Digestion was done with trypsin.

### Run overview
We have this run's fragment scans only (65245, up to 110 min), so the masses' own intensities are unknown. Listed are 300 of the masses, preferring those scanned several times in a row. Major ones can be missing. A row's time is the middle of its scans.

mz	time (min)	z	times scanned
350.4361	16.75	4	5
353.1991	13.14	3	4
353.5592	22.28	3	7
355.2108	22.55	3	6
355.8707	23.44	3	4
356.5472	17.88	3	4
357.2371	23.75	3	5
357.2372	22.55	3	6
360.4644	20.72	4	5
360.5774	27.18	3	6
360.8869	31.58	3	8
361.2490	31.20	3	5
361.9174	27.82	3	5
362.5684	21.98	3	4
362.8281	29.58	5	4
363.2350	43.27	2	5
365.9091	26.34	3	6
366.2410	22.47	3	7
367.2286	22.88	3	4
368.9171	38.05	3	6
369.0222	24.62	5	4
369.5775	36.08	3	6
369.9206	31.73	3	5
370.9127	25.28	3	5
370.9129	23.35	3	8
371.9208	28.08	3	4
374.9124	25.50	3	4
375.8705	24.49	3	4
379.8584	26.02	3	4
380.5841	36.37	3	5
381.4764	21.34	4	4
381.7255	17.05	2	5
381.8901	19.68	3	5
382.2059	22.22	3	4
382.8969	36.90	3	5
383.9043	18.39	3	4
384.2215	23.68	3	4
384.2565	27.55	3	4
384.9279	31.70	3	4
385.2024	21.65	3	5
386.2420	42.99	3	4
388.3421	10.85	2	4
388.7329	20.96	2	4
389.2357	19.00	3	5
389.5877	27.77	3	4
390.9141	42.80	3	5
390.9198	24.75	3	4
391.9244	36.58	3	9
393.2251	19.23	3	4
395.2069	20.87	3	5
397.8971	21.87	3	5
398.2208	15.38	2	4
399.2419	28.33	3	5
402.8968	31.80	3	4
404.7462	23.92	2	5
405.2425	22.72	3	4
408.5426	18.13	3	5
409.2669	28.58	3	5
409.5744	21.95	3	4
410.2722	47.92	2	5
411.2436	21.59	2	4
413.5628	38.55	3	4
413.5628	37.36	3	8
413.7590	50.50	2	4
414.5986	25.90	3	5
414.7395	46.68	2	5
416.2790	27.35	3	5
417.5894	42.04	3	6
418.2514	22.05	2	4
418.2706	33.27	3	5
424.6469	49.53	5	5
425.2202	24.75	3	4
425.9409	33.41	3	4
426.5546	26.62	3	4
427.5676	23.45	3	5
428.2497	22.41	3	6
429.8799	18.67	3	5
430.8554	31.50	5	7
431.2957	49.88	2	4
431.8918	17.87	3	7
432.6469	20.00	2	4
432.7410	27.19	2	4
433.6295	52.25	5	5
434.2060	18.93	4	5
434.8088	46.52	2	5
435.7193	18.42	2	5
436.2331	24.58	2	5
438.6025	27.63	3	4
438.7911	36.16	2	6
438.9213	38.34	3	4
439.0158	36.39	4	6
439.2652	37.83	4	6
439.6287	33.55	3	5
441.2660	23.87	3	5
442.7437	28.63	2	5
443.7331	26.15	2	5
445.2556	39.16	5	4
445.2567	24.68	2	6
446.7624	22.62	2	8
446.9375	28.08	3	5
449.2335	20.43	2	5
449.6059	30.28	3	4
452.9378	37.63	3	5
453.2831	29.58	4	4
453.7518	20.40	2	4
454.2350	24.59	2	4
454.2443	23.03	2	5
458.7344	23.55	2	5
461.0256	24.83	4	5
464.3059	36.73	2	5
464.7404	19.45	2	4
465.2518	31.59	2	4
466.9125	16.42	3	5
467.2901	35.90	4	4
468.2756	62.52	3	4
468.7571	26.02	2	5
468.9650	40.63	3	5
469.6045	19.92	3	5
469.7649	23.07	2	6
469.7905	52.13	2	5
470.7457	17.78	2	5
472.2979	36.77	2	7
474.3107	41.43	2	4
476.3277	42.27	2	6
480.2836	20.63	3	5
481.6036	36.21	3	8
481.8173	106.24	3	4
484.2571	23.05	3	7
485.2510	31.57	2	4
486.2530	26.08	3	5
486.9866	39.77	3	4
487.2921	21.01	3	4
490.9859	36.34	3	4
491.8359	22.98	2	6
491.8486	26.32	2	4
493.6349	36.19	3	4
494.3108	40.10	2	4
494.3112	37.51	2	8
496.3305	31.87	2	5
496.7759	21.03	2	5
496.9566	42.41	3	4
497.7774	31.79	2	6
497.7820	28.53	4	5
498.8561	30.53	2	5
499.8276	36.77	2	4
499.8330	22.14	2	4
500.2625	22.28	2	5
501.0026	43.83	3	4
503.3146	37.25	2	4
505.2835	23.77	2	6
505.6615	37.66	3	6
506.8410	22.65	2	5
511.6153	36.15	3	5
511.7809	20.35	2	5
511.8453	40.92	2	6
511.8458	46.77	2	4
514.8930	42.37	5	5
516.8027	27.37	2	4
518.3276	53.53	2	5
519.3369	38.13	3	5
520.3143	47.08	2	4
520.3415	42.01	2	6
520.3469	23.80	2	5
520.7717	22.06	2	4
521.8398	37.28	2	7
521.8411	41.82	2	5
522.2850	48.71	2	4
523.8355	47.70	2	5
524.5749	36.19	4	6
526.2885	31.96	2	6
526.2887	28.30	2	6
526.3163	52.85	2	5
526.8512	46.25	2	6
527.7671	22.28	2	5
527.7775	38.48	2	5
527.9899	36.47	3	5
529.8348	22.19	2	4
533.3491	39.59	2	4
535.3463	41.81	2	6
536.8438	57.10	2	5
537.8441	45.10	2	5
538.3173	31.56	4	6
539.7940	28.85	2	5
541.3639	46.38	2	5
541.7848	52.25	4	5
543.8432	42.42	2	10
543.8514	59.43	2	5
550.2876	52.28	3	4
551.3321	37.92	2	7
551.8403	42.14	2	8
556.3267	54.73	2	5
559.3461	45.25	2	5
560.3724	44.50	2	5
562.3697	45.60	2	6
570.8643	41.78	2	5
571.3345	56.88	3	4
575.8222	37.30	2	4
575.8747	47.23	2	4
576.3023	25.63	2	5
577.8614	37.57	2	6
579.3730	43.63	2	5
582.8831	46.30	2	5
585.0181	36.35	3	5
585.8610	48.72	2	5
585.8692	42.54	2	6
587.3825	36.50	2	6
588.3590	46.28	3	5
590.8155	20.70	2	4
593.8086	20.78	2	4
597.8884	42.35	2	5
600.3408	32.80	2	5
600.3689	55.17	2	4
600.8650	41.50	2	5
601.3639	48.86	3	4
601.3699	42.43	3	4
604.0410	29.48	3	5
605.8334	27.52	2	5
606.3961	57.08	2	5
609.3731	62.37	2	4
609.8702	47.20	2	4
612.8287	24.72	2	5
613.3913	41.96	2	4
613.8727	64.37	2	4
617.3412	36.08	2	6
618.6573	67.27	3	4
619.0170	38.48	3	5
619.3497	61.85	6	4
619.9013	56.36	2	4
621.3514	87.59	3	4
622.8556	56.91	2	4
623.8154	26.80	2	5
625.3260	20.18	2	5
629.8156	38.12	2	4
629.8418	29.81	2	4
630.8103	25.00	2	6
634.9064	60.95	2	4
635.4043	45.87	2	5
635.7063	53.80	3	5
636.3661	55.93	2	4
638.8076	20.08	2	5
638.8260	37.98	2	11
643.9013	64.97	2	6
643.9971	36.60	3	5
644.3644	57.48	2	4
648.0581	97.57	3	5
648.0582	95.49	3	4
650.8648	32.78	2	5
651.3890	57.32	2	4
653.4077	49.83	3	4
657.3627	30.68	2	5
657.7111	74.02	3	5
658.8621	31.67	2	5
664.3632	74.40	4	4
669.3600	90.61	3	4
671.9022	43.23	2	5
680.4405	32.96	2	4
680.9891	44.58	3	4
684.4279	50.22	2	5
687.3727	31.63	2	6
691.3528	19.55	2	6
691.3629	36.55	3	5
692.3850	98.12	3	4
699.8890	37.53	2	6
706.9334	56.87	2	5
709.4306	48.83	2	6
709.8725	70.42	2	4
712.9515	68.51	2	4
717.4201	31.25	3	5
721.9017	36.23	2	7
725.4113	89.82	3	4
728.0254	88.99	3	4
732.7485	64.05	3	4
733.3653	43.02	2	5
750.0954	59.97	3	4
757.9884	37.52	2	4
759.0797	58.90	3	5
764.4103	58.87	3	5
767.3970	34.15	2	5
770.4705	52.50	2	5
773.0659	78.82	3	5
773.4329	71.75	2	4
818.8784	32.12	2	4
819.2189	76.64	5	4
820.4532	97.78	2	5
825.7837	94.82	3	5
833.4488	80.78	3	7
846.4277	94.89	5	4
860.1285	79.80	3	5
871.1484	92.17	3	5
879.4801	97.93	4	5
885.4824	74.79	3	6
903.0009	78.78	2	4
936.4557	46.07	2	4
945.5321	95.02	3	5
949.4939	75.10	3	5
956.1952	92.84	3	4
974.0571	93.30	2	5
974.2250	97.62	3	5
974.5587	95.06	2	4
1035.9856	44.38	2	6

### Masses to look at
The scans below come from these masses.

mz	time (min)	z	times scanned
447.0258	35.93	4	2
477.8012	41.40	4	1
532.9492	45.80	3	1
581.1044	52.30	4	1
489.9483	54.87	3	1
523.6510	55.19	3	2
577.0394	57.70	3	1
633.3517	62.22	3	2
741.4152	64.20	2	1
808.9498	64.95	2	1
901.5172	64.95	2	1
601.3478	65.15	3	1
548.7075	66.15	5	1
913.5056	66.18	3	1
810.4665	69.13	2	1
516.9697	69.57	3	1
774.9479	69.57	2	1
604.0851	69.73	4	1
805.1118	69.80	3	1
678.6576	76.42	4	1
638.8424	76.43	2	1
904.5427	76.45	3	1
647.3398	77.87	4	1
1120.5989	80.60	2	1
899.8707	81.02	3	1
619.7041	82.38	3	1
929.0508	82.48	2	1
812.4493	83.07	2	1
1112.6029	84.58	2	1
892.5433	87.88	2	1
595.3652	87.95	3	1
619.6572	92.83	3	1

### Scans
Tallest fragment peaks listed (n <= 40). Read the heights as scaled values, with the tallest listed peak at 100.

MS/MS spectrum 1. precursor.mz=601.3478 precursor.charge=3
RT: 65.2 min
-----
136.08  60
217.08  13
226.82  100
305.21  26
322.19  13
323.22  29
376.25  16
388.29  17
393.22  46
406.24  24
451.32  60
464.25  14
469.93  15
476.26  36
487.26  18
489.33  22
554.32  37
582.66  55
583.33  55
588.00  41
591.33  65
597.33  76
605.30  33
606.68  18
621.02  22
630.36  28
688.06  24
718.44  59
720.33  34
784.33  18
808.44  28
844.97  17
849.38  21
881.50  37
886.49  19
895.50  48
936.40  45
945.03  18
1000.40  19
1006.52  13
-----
Peaks accounted for: 451.32 is y1 | 808.44 is y5 | 376.25 is b1 | 489.33 is b2 | 718.44 is b4 | 881.50 is b5 | 136.08 is imm Y | 305.21 is whole tag
Interpretation: [TMTpro]-AITQYIGDNAK[TMTpro] (0.99)

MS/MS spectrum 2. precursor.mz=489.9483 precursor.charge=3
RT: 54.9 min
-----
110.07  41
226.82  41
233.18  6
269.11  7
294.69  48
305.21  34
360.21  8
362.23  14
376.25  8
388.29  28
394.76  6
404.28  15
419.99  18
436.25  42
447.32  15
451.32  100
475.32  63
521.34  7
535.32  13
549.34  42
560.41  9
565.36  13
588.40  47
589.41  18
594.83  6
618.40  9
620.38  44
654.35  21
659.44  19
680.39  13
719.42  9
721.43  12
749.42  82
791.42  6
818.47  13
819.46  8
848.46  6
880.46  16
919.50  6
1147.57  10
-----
Peaks accounted for: 451.32 is y1 | 294.69 is y2++ | 719.42 is y3 | 360.21 is y3++ | 848.46 is y4 | 919.50 is y5 | 436.25 is b1 | 549.34 is b2 | 620.38 is b3 | 749.42 is b4 | 880.46 is b5 | 521.34 is a2 | 721.43 is a4 | 269.11 is internal-MH | 110.07 is imm H | 305.21 is whole tag
Interpretation: [TMTpro]-MIAEMHK[TMTpro] (0.99)

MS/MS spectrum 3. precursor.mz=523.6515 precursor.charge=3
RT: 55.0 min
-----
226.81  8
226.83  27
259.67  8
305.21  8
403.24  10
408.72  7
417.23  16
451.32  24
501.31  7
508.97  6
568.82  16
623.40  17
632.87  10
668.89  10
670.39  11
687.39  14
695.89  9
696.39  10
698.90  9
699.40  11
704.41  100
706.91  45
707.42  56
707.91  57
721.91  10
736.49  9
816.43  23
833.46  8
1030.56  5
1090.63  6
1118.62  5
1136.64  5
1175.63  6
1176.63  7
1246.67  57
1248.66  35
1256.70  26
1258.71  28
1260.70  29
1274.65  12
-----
Peaks accounted for: 451.32 is y1 | 623.40 is y3 | 736.49 is y4 | 259.67 is b2++ | 833.46 is b4 | 417.23 is b4++ | 1118.62 is b7 | 501.31 is b2-NH3 | 687.39 is b3-NH3 | 816.43 is b4-NH3 | 408.72 is b4-NH3++ | 1030.56 is b6-NH3 | 1090.63 is a7 | 305.21 is whole tag
Interpretation: [TMTpro]-GRWEITAK[TMTpro] (0.99)

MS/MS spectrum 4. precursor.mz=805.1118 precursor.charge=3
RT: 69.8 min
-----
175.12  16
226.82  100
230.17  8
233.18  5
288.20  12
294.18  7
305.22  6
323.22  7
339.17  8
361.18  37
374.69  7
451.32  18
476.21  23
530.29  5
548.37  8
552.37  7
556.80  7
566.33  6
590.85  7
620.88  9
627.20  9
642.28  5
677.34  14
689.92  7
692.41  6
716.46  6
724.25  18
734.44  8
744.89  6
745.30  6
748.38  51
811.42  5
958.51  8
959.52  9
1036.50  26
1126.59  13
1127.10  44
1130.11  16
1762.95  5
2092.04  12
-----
Peaks accounted for: 175.12 is y1 | 288.20 is y2 | 1036.50 is y8 | 566.33 is b2 | 620.88 is b5++ | 305.22 is whole tag
Interpretation: [TMTpro]-NFLK[TMTpro]EHPEYMVELR (0.90)

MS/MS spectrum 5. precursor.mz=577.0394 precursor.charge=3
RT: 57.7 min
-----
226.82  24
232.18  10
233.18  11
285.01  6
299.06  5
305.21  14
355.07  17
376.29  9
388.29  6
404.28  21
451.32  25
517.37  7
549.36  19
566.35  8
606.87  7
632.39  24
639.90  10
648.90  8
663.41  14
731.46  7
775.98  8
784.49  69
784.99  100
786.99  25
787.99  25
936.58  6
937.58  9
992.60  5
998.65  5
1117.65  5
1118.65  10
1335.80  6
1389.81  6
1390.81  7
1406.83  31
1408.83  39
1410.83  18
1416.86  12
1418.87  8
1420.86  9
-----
Peaks accounted for: 451.32 is y1 | 566.35 is y2 | 998.65 is y3 | 549.36 is y4++ | 606.87 is y5++ | 663.41 is y6++ | 404.28 is b1 | 517.37 is b2 | 632.39 is b3 | 731.46 is b4 | 639.90 is b6++ | 376.29 is a1 | 305.21 is whole tag
Interpretation: [TMTpro]-VIDVK[TMTpro]DK[TMTpro] (0.99)

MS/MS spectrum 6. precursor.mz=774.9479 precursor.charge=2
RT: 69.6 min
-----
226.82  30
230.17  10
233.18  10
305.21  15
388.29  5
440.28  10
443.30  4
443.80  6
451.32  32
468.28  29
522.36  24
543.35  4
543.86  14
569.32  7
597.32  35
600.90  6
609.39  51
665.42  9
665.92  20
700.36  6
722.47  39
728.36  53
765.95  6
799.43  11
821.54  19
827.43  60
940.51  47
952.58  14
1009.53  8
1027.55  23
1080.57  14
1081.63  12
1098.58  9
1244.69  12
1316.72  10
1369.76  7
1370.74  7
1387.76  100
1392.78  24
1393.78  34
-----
Peaks accounted for: 451.32 is y1 | 522.36 is y2 | 609.39 is y3 | 722.47 is y4 | 821.54 is y5 | 952.58 is y6 | 1081.63 is y7 | 468.28 is b1 | 597.32 is b2 | 728.36 is b3 | 827.43 is b4 | 940.51 is b5 | 1027.55 is b6 | 1098.58 is b7 | 1009.53 is b6-H2O | 1080.57 is b7-H2O | 440.28 is a1 | 569.32 is a2 | 700.36 is a3 | 799.43 is a4 | 765.95 is precursor-H2O++ | 305.21 is whole tag
Interpretation: [TMTpro]-YEMVLSAK[TMTpro] (0.99)

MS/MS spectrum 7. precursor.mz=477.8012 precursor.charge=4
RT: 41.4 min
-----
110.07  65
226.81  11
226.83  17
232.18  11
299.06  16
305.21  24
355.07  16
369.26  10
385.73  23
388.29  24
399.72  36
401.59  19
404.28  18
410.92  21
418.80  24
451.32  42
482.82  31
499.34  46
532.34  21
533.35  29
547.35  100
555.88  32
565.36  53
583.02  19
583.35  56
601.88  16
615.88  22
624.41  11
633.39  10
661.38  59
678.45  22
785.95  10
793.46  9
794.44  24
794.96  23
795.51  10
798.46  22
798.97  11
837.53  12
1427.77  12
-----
Peaks accounted for: 451.32 is y1 | 565.36 is y2 | 678.45 is y3 | 369.26 is b1++ | 418.80 is b2++ | 482.82 is b3++ | 547.35 is b4++ | 615.88 is b5++ | 410.92 is b5+++ | 110.07 is imm H | 305.21 is whole tag
Interpretation: [TMTpro]-K[TMTpro]VQEHLNK[TMTpro] (0.99)

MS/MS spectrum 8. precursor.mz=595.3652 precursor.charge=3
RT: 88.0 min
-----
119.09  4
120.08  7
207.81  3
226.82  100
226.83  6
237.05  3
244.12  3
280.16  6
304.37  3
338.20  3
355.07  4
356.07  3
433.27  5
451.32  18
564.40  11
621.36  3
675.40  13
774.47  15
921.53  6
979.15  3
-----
Peaks accounted for: 451.32 is y1 | 564.40 is y2 | 433.27 is b1 | 675.40 is b3 | 774.47 is b4 | 921.53 is b5 | 120.08 is imm F
Interpretation: [TMTpro]-QLEVFAEVLK[TMTpro] (0.99)

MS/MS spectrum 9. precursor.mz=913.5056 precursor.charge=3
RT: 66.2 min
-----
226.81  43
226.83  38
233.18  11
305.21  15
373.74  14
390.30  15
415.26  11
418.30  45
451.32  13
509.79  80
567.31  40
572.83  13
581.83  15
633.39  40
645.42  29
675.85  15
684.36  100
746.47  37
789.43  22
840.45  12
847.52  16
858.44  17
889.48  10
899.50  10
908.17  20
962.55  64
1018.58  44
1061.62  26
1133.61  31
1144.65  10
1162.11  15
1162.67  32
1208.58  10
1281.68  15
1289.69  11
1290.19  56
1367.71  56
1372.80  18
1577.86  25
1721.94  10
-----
Peaks accounted for: 451.32 is y1 | 645.42 is y3 | 1018.58 is y6 | 509.79 is y6++ | 418.30 is b1 | 633.39 is b3 | 746.47 is b4 | 847.52 is b5 | 962.55 is b6 | 1061.62 is b7 | 1162.67 is b8 | 1372.80 is b10 | 889.48 is b14++ | 1144.65 is b8-H2O | 390.30 is a1 | 305.21 is whole tag
Interpretation: [TMTpro]-ITNITDVTPIPHNGC[Carbamidomethyl]RPPK[TMTpro] (0.90)

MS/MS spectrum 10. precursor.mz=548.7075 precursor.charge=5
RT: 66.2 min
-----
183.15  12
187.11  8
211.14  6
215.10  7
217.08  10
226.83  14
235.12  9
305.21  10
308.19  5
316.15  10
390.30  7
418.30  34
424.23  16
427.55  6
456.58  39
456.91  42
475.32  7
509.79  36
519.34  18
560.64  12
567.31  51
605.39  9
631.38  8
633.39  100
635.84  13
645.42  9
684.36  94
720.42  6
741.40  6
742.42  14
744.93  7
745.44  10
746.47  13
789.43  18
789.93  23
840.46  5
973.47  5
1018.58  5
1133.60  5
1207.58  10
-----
Against scan 9, the neutral mass is about 1.01 Da heavier. The peaks in common include that scan's b1, b3, b4, y3, y6 and y6++.
Peaks accounted for: 645.42 is y3 | 1018.58 is y6 | 509.79 is y6++ | 1133.60 is y7 | 567.31 is y7++ | 635.84 is y8++ | 424.23 is y8+++ | 684.36 is y9++ | 456.58 is y9+++ | 789.43 is y11++ | 418.30 is b1 | 519.34 is b2 | 633.39 is b3 | 746.47 is b4 | 390.30 is a1 | 605.39 is a3 | 183.15 is internal-PI-CO | 187.11 is internal-DV-CO | 211.14 is internal-PI | 215.10 is internal-DV | 217.08 is internal-TD | 235.12 is internal-PH | 316.15 is internal-TDV | 305.21 is whole tag | 456.91 is y9+++ 13C | 789.93 is y11++ 13C
Interpretation: [TMTpro]-ITNITDVTPIPHN[Deamidated]GC[Carbamidomethyl]RPPK[TMTpro] (0.99)

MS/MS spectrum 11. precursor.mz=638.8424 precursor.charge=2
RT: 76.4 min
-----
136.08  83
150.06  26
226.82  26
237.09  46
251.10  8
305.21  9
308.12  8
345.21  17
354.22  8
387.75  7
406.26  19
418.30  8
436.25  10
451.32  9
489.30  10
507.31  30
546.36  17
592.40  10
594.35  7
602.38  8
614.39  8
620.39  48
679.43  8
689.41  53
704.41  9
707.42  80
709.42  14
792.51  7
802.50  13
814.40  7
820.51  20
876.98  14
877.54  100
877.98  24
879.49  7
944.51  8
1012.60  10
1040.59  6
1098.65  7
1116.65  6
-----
Peaks accounted for: 150.06 is y1 | 237.09 is y2 | 406.26 is b1 | 507.31 is b2 | 620.39 is b3 | 707.42 is b4 | 820.51 is b5 | 877.54 is b6 | 1040.59 is b7 | 489.30 is b2-H2O | 602.38 is b3-H2O | 689.41 is b4-H2O | 802.50 is b5-H2O | 592.40 is a3 | 679.43 is a4 | 792.51 is a5 | 1012.60 is a7 | 251.10 is internal-YS | 308.12 is internal-GYS | 136.08 is imm Y | 305.21 is whole tag
Interpretation: [TMTpro]-TTLSLGYSM (0.99)

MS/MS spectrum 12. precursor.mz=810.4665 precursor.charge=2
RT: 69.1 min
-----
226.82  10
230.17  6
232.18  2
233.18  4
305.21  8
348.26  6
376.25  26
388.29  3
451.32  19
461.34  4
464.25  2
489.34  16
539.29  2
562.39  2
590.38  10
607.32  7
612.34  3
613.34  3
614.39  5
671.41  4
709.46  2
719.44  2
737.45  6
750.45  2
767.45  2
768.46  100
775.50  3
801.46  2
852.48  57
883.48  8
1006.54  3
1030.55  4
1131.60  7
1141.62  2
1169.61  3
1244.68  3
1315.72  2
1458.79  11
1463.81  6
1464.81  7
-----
Peaks accounted for: 451.32 is y1 | 614.39 is y2 | 671.41 is y3 | 768.46 is y4 | 883.48 is y5 | 1030.55 is y6 | 1131.60 is y7 | 1244.68 is y8 | 376.25 is b1 | 489.34 is b2 | 590.38 is b3 | 737.45 is b4 | 852.48 is b5 | 1006.54 is b7 | 1169.61 is b8 | 750.45 is y4-H2O | 719.44 is b4-H2O | 348.26 is a1 | 461.34 is a2 | 562.39 is a3 | 709.46 is a4 | 1141.62 is a8 | 801.46 is precursor-H2O++ | 305.21 is whole tag
Interpretation: [TMTpro]-AITFDPGYK[TMTpro] (0.99)

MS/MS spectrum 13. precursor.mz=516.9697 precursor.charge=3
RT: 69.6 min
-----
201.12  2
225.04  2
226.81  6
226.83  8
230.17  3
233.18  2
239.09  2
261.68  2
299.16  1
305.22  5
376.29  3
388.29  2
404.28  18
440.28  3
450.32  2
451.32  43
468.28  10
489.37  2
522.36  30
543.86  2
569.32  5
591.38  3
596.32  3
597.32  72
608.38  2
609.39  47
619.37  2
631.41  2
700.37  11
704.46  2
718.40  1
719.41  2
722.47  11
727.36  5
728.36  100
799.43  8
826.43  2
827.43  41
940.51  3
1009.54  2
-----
Same neutral mass as scan 6, in a different charge state and at about the same time. Recurring here: scan 6's b2, b3, b4, b5, y1, y2, y3 and y4.
Peaks accounted for: 451.32 is y1 | 522.36 is y2 | 261.68 is y2++ | 609.39 is y3 | 722.47 is y4 | 468.28 is b1 | 597.32 is b2 | 728.36 is b3 | 827.43 is b4 | 940.51 is b5 | 591.38 is y3-H2O | 704.46 is y4-H2O | 1009.54 is b6-H2O | 440.28 is a1 | 569.32 is a2 | 700.37 is a3 | 799.43 is a4 | 201.12 is internal-LS | 305.22 is whole tag
Interpretation: [TMTpro]-YEMVLSAK[TMTpro] (0.99)

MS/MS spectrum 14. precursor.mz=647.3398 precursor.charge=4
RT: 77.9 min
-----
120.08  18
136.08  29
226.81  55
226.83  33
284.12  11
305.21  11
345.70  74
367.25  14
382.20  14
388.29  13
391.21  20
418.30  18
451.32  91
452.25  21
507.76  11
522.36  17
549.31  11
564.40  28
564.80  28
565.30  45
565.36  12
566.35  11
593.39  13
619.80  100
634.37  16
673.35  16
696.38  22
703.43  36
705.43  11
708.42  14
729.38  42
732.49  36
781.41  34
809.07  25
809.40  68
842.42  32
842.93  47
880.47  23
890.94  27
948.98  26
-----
Peaks accounted for: 549.31 is y5 | 696.38 is y6 | 564.80 is y9++ | 729.38 is y12++ | 842.42 is y14++ | 948.98 is y16++ | 345.70 is b3++ | 452.25 is b5++ | 565.30 is b7++ | 890.94 is y15-NH3++ | 120.08 is imm F | 305.21 is whole tag | 842.93 is y14++ 13C
Interpretation: [TMTpro]-RNDVNPEITDRFEFFIGGR (0.90)
Probable second peptide in the scan: [TMTpro]-ISEM[Oxidation]VVLDPALK[TMTpro], charge 3, m/z 647.05; its peaks: 451.32 is y1 | 564.40 is y2 | 634.37 is b3 | 732.49 is y4 | 781.41 is b4 | 880.47 is b5

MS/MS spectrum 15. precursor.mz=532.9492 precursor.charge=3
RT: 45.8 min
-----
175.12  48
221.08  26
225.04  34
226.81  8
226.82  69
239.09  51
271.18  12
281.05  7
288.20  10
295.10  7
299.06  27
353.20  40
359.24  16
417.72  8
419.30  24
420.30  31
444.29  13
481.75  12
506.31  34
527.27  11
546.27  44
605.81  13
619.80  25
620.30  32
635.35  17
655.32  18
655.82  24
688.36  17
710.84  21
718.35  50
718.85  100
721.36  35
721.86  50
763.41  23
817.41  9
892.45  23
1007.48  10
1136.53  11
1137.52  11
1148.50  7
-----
Peaks accounted for: 175.12 is y1 | 288.20 is y2 | 359.24 is y3 | 506.31 is y4 | 635.35 is y5 | 763.41 is y6 | 892.45 is y7 | 1007.48 is y8 | 1136.53 is y9 | 353.20 is b3++ | 417.72 is b4++ | 481.75 is b5++ | 546.27 is b6++ | 619.80 is b7++ | 655.32 is b8++ | 271.18 is y2-NH3 | 688.36 is b3-NH3 | 817.41 is b4-NH3 | 527.27 is precursor-NH3+++ | 620.30 is b7++ 13C | 655.82 is b8++ 13C
Interpretation: [TMTpro]-REDEQEFALR (0.99)

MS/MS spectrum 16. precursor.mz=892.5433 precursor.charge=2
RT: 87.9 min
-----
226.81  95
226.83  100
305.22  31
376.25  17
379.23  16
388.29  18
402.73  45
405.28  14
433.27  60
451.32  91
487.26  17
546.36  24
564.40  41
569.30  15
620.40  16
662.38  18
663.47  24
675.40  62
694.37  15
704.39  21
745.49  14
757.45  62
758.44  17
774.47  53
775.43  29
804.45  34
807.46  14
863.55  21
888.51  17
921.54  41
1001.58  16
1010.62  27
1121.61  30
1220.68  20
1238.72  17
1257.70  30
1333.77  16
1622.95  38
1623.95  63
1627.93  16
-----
Same neutral mass as scan 8, in a different charge state and at about the same time. Shared peaks include that scan's b1, b3, b4, b5, y1 and y2.
Peaks accounted for: 451.32 is y1 | 564.40 is y2 | 663.47 is y3 | 863.55 is y5 | 1010.62 is y6 | 1238.72 is y8 | 433.27 is b1 | 546.36 is b2 | 675.40 is b3 | 774.47 is b4 | 921.54 is b5 | 1121.61 is b7 | 1220.68 is b8 | 1333.77 is b9 | 405.28 is a1 | 305.22 is whole tag
Interpretation: [TMTpro]-QLEVFAEVLK[TMTpro] (0.99)

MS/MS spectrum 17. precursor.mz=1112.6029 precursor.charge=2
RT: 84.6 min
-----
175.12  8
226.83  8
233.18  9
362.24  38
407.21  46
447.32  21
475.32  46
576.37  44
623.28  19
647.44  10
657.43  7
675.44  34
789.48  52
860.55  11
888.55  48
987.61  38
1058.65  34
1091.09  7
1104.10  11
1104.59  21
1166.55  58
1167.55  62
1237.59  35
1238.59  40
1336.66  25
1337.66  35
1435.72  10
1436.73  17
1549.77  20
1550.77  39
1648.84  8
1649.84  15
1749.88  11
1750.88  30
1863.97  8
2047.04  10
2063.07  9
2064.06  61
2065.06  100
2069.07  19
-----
Peaks accounted for: 175.12 is y1 | 407.21 is y3 | 623.28 is y5 | 1166.55 is y10 | 1237.59 is y11 | 1336.66 is y12 | 1435.72 is y13 | 1549.77 is y14 | 1648.84 is y15 | 1749.88 is y16 | 362.24 is b1 | 475.32 is b2 | 576.37 is b3 | 675.44 is b4 | 789.48 is b5 | 888.55 is b6 | 987.61 is b7 | 1058.65 is b8 | 657.43 is b4-H2O | 447.32 is a2 | 647.44 is a4 | 860.55 is a6 | 1104.10 is precursor-NH3++ | 1104.59 is precursor-NH3++ 13C | 1167.55 is y10 13C | 1238.59 is y11 13C | 1337.66 is y12 13C | 1436.73 is y13 13C
Interpretation: [TMTpro]-GITVNVVAPGFIETDMTR (0.99)

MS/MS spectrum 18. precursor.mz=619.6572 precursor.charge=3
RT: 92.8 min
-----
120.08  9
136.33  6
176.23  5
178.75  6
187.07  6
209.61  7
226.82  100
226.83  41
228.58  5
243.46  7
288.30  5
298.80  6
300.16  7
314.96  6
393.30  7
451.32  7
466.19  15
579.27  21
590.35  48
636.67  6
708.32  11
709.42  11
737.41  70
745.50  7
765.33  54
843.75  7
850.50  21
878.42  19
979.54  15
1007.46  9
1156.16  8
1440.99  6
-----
Peaks accounted for: 466.19 is y3 | 579.27 is y4 | 708.32 is y5 | 765.33 is y6 | 878.42 is y7 | 1007.46 is y8 | 590.35 is b3 | 737.41 is b4 | 850.50 is b5 | 979.54 is b6 | 709.42 is a4 | 187.07 is internal-AD | 300.16 is internal-ELG | 120.08 is imm F
Interpretation: [TMTpro]-VADFLELGELMC[Carbamidomethyl]R (0.50) / [TMTpro]-VADFIELGELMC[Carbamidomethyl]R (0.50)
The sequence fits with Ile and with Leu.

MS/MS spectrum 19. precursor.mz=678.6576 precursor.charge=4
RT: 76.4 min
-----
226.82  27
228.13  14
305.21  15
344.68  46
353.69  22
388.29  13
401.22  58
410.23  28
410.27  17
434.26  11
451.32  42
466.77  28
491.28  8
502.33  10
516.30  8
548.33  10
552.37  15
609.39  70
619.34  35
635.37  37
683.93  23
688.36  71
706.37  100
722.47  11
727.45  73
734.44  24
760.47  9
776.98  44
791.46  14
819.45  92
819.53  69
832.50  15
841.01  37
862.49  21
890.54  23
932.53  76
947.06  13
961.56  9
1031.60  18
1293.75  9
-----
Peaks accounted for: 451.32 is y1 | 552.37 is y2 | 609.39 is y3 | 722.47 is y4 | 819.53 is y5 | 410.27 is y5++ | 683.93 is y7++ | 727.45 is y8++ | 776.98 is y9++ | 841.01 is y10++ | 890.54 is y11++ | 434.26 is b1 | 491.28 is b2 | 619.34 is b3 | 706.37 is b4 | 819.45 is b5 | 932.53 is b6 | 1031.60 is b7 | 832.50 is y10-NH3++ | 688.36 is b4-H2O | 791.46 is a5 | 228.13 is internal-VQ | 548.33 is internal-K[TMTpro]D | 635.37 is internal-SK[TMTpro]D | 734.44 is internal-VSK[TMTpro]D | 305.21 is whole tag
Interpretation: [TMTpro]-EGQSILVQVSK[TMTpro]DPLGTK[TMTpro] (0.99)

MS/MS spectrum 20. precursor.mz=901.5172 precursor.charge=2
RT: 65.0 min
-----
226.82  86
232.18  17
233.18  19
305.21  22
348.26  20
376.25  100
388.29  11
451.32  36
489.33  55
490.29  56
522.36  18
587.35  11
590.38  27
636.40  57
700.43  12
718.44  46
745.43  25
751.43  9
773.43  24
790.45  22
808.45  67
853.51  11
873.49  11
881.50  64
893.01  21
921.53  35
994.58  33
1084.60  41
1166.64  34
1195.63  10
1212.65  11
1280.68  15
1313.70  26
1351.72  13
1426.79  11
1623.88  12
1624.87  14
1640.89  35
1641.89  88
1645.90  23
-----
Same neutral mass as scan 1, in a different charge state and at about the same time. Recurring here: that scan's b1, b2, b4, b5, y1 and y5.
Peaks accounted for: 451.32 is y1 | 522.36 is y2 | 636.40 is y3 | 751.43 is y4 | 808.45 is y5 | 921.53 is y6 | 1084.60 is y7 | 1212.65 is y8 | 1313.70 is y9 | 1426.79 is y10 | 376.25 is b1 | 489.33 is b2 | 590.38 is b3 | 718.44 is b4 | 881.50 is b5 | 994.58 is b6 | 1166.64 is b8 | 1280.68 is b9 | 1351.72 is b10 | 1195.63 is y8-NH3 | 700.43 is b4-H2O | 348.26 is a1 | 853.51 is a5 | 893.01 is precursor-NH3++ | 305.21 is whole tag
Interpretation: [TMTpro]-AITQYIGDNAK[TMTpro] (0.99)

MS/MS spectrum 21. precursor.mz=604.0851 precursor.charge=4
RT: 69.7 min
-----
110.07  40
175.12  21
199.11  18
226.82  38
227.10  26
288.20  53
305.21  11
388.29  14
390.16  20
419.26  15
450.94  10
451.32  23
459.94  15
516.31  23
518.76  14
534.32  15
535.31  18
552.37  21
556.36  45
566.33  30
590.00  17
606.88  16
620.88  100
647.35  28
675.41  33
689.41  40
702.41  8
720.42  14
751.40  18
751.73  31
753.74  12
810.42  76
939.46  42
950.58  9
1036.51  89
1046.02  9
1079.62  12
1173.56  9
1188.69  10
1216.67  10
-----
Same neutral mass as scan 4, in a different charge state and at about the same time. Recurring here: that scan's b2, b5++, y1, y2 and y8.
Peaks accounted for: 175.12 is y1 | 288.20 is y2 | 516.31 is y4 | 647.35 is y5 | 810.42 is y6 | 939.46 is y7 | 1036.51 is y8 | 518.76 is y8++ | 419.26 is b1 | 566.33 is b2 | 556.36 is b4++ | 620.88 is b5++ | 689.41 is b6++ | 459.94 is b6+++ | 535.31 is b8+++ | 199.11 is internal-PE-CO | 227.10 is internal-PE | 390.16 is internal-PEY | 110.07 is imm H | 305.21 is whole tag
Interpretation: [TMTpro]-NFLK[TMTpro]EHPEYMVELR (0.99)

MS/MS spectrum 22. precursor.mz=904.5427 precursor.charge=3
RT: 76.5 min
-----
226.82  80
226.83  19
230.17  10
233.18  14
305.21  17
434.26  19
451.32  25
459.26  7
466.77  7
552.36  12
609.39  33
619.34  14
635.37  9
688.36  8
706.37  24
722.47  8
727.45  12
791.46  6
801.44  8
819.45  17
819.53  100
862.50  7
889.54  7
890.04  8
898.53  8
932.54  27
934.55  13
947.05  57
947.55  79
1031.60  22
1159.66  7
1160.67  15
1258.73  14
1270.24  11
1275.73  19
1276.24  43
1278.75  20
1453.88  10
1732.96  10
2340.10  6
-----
The same neutral mass as scan 19, in a different charge state and at about the same time. Shared peaks include that scan's b6, b7, y1, y2, y3, y4, y5 and y8++.
Peaks accounted for: 451.32 is y1 | 552.36 is y2 | 609.39 is y3 | 722.47 is y4 | 819.53 is y5 | 934.55 is y6 | 1453.88 is y8 | 727.45 is y8++ | 434.26 is b1 | 619.34 is b3 | 706.37 is b4 | 819.45 is b5 | 932.54 is b6 | 1031.60 is b7 | 1159.66 is b8 | 1258.73 is b9 | 889.54 is b11++ | 947.05 is b12++ | 459.26 is y6-NH3++ | 688.36 is b4-H2O | 801.44 is b5-H2O | 791.46 is a5 | 898.53 is precursor-H2O+++ | 635.37 is internal-SK[TMTpro]D | 305.21 is whole tag | 890.04 is b11++ 13C | 947.55 is b12++ 13C
Interpretation: [TMTpro]-EGQSILVQVSK[TMTpro]DPLGTK[TMTpro] (0.99)

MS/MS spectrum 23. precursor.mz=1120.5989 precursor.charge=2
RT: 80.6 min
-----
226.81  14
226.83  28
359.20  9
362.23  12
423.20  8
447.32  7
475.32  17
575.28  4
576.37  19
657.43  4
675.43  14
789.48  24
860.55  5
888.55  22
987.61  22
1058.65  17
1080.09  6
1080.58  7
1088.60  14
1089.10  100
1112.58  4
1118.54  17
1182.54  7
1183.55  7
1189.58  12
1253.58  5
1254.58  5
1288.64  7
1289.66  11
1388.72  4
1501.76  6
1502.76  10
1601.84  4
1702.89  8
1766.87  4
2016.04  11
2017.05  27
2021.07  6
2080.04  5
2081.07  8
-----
Against scan 17, this peptide measures about 15.99 Da heavier. The peaks in common include that scan's b1, b2, b3, b4, b5, b6, b7 and b8. Moved by the same mass: scan 17's y3 to 423.20, y10 to 1182.54, y11 to 1253.58.
Peaks accounted for: 423.20 is y3 | 1182.54 is y10 | 1253.58 is y11 | 362.23 is b1 | 475.32 is b2 | 576.37 is b3 | 675.43 is b4 | 789.48 is b5 | 888.55 is b6 | 987.61 is b7 | 1058.65 is b8 | 359.20 is y3-CH4SO | 575.28 is y5-CH4SO | 1118.54 is y10-CH4SO | 1189.58 is y11-CH4SO | 1288.64 is y12-CH4SO | 1501.76 is y14-CH4SO | 657.43 is b4-H2O | 447.32 is a2 | 860.55 is a6 | 1088.60 is precursor-CH4SO++ | 1183.55 is y10 13C | 1254.58 is y11 13C | 1502.76 is y14-CH4SO 13C
Interpretation: [TMTpro]-GITVNVVAPGFIETDM[Oxidation]TR (0.99)

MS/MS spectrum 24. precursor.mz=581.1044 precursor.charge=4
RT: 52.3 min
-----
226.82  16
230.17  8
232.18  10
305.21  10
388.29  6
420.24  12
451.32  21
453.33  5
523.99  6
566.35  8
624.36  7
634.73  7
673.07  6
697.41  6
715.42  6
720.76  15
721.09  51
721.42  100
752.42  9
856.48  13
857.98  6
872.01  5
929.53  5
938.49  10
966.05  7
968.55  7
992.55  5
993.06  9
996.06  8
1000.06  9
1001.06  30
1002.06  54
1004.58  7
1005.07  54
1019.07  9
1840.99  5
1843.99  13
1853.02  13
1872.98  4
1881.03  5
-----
Peaks accounted for: 451.32 is y1 | 566.35 is y2 | 752.42 is y3 | 938.49 is y5 | 634.73 is y8+++ | 420.24 is b1 | 523.99 is b6+++ | 624.36 is b8+++ | 305.21 is whole tag
Interpretation: [TMTpro]-DK[TMTpro]VK[TMTpro]GEWDK[TMTpro] (0.90)

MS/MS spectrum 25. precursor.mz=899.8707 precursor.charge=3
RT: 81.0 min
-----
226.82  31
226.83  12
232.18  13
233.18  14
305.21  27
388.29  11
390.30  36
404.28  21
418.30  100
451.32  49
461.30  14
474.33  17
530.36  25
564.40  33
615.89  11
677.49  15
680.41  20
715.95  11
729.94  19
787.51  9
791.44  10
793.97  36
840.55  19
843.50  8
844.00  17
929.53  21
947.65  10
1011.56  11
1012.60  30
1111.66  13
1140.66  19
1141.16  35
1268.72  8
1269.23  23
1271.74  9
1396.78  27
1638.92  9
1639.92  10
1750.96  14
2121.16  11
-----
Peaks accounted for: 451.32 is y1 | 564.40 is y2 | 677.49 is y3 | 840.55 is y4 | 1012.60 is y6 | 1111.66 is y7 | 1750.96 is y13 | 1140.66 is y15++ | 418.30 is b1 | 947.65 is b3 | 474.33 is b3++ | 615.89 is b6++ | 680.41 is b7++ | 729.94 is b8++ | 793.97 is b9++ | 843.50 is b10++ | 929.53 is b12++ | 390.30 is a1 | 530.36 is internal-PK[TMTpro] | 305.21 is whole tag | 844.00 is b10++ 13C | 1141.16 is y15++ 13C
Interpretation: [TMTpro]-IPK[TMTpro]PGEEVQVGDYLLK[TMTpro] (0.99)

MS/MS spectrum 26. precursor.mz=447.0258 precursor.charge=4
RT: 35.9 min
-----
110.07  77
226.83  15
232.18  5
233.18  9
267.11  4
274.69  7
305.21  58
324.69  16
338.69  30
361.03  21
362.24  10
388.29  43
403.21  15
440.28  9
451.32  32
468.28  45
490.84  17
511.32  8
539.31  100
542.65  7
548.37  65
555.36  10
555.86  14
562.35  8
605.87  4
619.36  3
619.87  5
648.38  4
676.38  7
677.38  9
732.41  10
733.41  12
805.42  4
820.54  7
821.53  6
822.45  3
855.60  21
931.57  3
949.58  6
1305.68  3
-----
Peaks accounted for: 451.32 is y1 | 548.37 is y2 | 274.69 is y2++ | 490.84 is y3++ | 555.36 is y4++ | 468.28 is b1 | 539.31 is b2 | 676.38 is b3 | 338.69 is b3++ | 805.42 is b4 | 403.21 is b4++ | 619.36 is b5++ | 440.28 is a1 | 511.32 is a2 | 648.38 is a3 | 267.11 is internal-HE | 562.35 is internal-EK[TMTpro] | 110.07 is imm H | 305.21 is whole tag | 619.87 is b5++ 13C
Interpretation: [TMTpro]-YAHEK[TMTpro]PK[TMTpro] (0.99)

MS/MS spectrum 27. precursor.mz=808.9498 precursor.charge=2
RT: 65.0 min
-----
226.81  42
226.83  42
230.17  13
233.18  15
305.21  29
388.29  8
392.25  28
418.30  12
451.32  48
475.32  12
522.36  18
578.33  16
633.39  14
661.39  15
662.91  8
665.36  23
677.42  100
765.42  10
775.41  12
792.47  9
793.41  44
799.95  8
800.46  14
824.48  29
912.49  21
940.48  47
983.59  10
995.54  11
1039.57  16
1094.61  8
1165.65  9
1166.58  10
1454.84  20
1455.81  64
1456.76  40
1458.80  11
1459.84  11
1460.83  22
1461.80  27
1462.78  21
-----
Peaks accounted for: 451.32 is y1 | 677.42 is y3 | 824.48 is y4 | 1039.57 is y6 | 392.25 is b1 | 578.33 is b2 | 665.36 is b3 | 793.41 is b4 | 940.48 is b5 | 1166.58 is b7 | 775.41 is b4-H2O | 765.42 is a4 | 912.49 is a5 | 799.95 is precursor-H2O++ | 305.21 is whole tag | 800.46 is precursor-H2O++ 13C
Interpretation: [TMTpro]-SWSQFPEK[TMTpro] (0.99)

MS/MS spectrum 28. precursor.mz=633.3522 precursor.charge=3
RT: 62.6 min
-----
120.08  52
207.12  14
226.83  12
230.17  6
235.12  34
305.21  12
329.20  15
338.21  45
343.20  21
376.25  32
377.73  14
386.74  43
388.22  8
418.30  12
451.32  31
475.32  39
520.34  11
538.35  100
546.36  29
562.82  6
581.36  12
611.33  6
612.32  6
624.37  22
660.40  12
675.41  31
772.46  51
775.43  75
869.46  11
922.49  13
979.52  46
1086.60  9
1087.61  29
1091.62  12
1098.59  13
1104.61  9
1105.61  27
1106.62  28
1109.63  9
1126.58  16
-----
Peaks accounted for: 451.32 is y1 | 538.35 is y2 | 675.41 is y3 | 338.21 is y3++ | 772.46 is y4 | 386.74 is y4++ | 376.25 is b1 | 475.32 is b2 | 546.36 is b3 | 660.40 is b4 | 775.43 is b5 | 922.49 is b6 | 979.52 is b7 | 1126.58 is b8 | 520.34 is y2-H2O | 329.20 is y3-H2O++ | 377.73 is y4-H2O++ | 1105.61 is y7-H2O | 1098.59 is a8 | 207.12 is internal-PH-CO | 235.12 is internal-PH | 120.08 is imm F | 305.21 is whole tag | 1106.62 is y7-H2O 13C
Interpretation: [TMTpro]-AVANDFGFPHSK[TMTpro] (0.99)

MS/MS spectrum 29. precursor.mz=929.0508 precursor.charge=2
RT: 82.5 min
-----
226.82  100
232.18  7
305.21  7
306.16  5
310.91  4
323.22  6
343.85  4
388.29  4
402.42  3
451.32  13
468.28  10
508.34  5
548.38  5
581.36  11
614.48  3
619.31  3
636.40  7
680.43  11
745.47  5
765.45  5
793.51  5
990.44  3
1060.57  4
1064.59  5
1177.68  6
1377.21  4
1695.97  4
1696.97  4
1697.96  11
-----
Peaks accounted for: 451.32 is y1 | 508.34 is y2 | 636.40 is y4 | 765.45 is y5 | 1064.59 is y8 | 1177.68 is y9 | 468.28 is b1 | 581.36 is b2 | 680.43 is b3 | 793.51 is b4 | 305.21 is whole tag
Interpretation: [TMTpro]-YIVIEGLEGAGK[TMTpro] (0.99)

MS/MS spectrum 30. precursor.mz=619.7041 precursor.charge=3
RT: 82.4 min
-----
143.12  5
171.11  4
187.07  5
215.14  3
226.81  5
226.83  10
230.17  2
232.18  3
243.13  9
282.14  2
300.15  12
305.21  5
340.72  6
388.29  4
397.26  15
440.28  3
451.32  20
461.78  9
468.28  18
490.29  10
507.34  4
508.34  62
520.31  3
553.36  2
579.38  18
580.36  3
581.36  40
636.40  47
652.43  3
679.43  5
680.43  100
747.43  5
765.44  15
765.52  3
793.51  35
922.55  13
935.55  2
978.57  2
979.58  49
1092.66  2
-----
The same neutral mass as scan 29, at another charge and at about the same time. Shared peaks include scan 29's b1, b2, b3, b4, y1, y2, y4 and y5.
Peaks accounted for: 451.32 is y1 | 508.34 is y2 | 579.38 is y3 | 636.40 is y4 | 765.44 is y5 | 935.55 is y7 | 468.28 is b1 | 581.36 is b2 | 680.43 is b3 | 793.51 is b4 | 922.55 is b5 | 979.58 is b6 | 1092.66 is b7 | 747.43 is y5-H2O | 440.28 is a1 | 553.36 is a2 | 652.43 is a3 | 765.52 is a4 | 143.12 is internal-GL-CO | 171.11 is internal-GL | 187.07 is internal-EG | 215.14 is internal-IE-CO | 243.13 is internal-IE | 282.14 is internal-IEG-H2O | 300.15 is internal-IEG | 305.21 is whole tag
Interpretation: [TMTpro]-YIVIEGLEGAGK[TMTpro] (0.99)

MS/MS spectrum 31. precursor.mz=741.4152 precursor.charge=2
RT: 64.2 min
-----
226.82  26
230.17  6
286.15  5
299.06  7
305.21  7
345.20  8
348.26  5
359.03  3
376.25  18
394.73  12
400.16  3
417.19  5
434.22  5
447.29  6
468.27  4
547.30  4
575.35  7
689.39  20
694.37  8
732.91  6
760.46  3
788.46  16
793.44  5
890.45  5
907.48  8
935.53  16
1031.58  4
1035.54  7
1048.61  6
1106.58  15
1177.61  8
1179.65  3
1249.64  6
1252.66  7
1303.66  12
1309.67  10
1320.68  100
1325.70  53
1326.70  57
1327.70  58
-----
Peaks accounted for: 434.22 is y3 | 547.30 is y4 | 694.37 is y5 | 793.44 is y6 | 907.48 is y7 | 1035.54 is y8 | 1106.58 is y9 | 376.25 is b1 | 447.29 is b2 | 575.35 is b3 | 689.39 is b4 | 788.46 is b5 | 935.53 is b6 | 1048.61 is b7 | 1179.65 is b8 | 286.15 is y2-NH3 | 417.19 is y3-NH3 | 890.45 is y7-NH3 | 1031.58 is b7-NH3 | 348.26 is a1 | 760.46 is a5 | 732.91 is precursor-NH3++ | 305.21 is whole tag
Interpretation: [TMTpro]-AAQNVFLMQR (0.99)

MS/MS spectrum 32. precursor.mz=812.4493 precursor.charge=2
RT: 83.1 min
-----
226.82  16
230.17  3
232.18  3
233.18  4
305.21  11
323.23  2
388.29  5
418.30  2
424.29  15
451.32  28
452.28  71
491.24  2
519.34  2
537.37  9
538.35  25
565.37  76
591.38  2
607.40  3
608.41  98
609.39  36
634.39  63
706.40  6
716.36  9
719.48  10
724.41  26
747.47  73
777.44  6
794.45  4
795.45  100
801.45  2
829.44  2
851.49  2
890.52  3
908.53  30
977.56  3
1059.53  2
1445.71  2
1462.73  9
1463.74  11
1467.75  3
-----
Peaks accounted for: 451.32 is y1 | 538.35 is y2 | 609.39 is y3 | 724.41 is y4 | 795.45 is y5 | 908.53 is y6 | 1059.53 is y7 | 452.28 is b1 | 565.37 is b2 | 716.36 is b3 | 829.44 is b4 | 591.38 is y3-H2O | 706.40 is y4-H2O | 777.44 is y5-H2O | 890.52 is y6-H2O | 424.29 is a1 | 537.37 is a2 | 801.45 is a4 | 305.21 is whole tag
Interpretation: [TMTpro]-FIC[Trioxidation]IADASK[TMTpro] (0.90)

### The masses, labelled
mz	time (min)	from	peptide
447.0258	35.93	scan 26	[TMTpro]-YAHEK[TMTpro]PK[TMTpro]
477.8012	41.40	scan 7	[TMTpro]-K[TMTpro]VQEHLNK[TMTpro]
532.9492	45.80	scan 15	[TMTpro]-REDEQEFALR
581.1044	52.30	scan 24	[TMTpro]-DK[TMTpro]VK[TMTpro]GEWDK[TMTpro]
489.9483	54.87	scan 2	[TMTpro]-MIAEMHK[TMTpro]
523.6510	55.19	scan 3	[TMTpro]-GRWEITAK[TMTpro]
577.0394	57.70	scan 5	[TMTpro]-VIDVK[TMTpro]DK[TMTpro]
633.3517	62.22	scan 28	[TMTpro]-AVANDFGFPHSK[TMTpro]
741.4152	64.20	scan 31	[TMTpro]-AAQNVFLMQR
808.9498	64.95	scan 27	[TMTpro]-SWSQFPEK[TMTpro]
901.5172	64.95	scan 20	[TMTpro]-AITQYIGDNAK[TMTpro]
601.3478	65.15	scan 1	[TMTpro]-AITQYIGDNAK[TMTpro]
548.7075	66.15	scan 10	[TMTpro]-ITNITDVTPIPHN[Deamidated]GC[Carbamidomethyl]RPPK[TMTpro]
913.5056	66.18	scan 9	[TMTpro]-ITNITDVTPIPHNGC[Carbamidomethyl]RPPK[TMTpro]
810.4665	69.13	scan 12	[TMTpro]-AITFDPGYK[TMTpro]
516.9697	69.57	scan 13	[TMTpro]-YEMVLSAK[TMTpro]
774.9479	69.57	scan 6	[TMTpro]-YEMVLSAK[TMTpro]
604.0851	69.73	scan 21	[TMTpro]-NFLK[TMTpro]EHPEYMVELR
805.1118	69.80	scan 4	[TMTpro]-NFLK[TMTpro]EHPEYMVELR
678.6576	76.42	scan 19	[TMTpro]-EGQSILVQVSK[TMTpro]DPLGTK[TMTpro]
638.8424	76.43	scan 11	[TMTpro]-TTLSLGYSM
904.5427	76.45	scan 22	[TMTpro]-EGQSILVQVSK[TMTpro]DPLGTK[TMTpro]
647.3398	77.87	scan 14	[TMTpro]-RNDVNPEITDRFEFFIGGR
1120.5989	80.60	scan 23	[TMTpro]-GITVNVVAPGFIETDM[Oxidation]TR
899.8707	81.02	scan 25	[TMTpro]-IPK[TMTpro]PGEEVQVGDYLLK[TMTpro]
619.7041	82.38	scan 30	[TMTpro]-YIVIEGLEGAGK[TMTpro]
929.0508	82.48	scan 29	[TMTpro]-YIVIEGLEGAGK[TMTpro]
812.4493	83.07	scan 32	[TMTpro]-FIC[Trioxidation]IADASK[TMTpro]
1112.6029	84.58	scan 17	[TMTpro]-GITVNVVAPGFIETDMTR
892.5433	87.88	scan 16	[TMTpro]-QLEVFAEVLK[TMTpro]
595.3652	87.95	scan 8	[TMTpro]-QLEVFAEVLK[TMTpro]
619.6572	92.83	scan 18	[TMTpro]-VADFLELGELMC[Carbamidomethyl]R (I or L uncertain)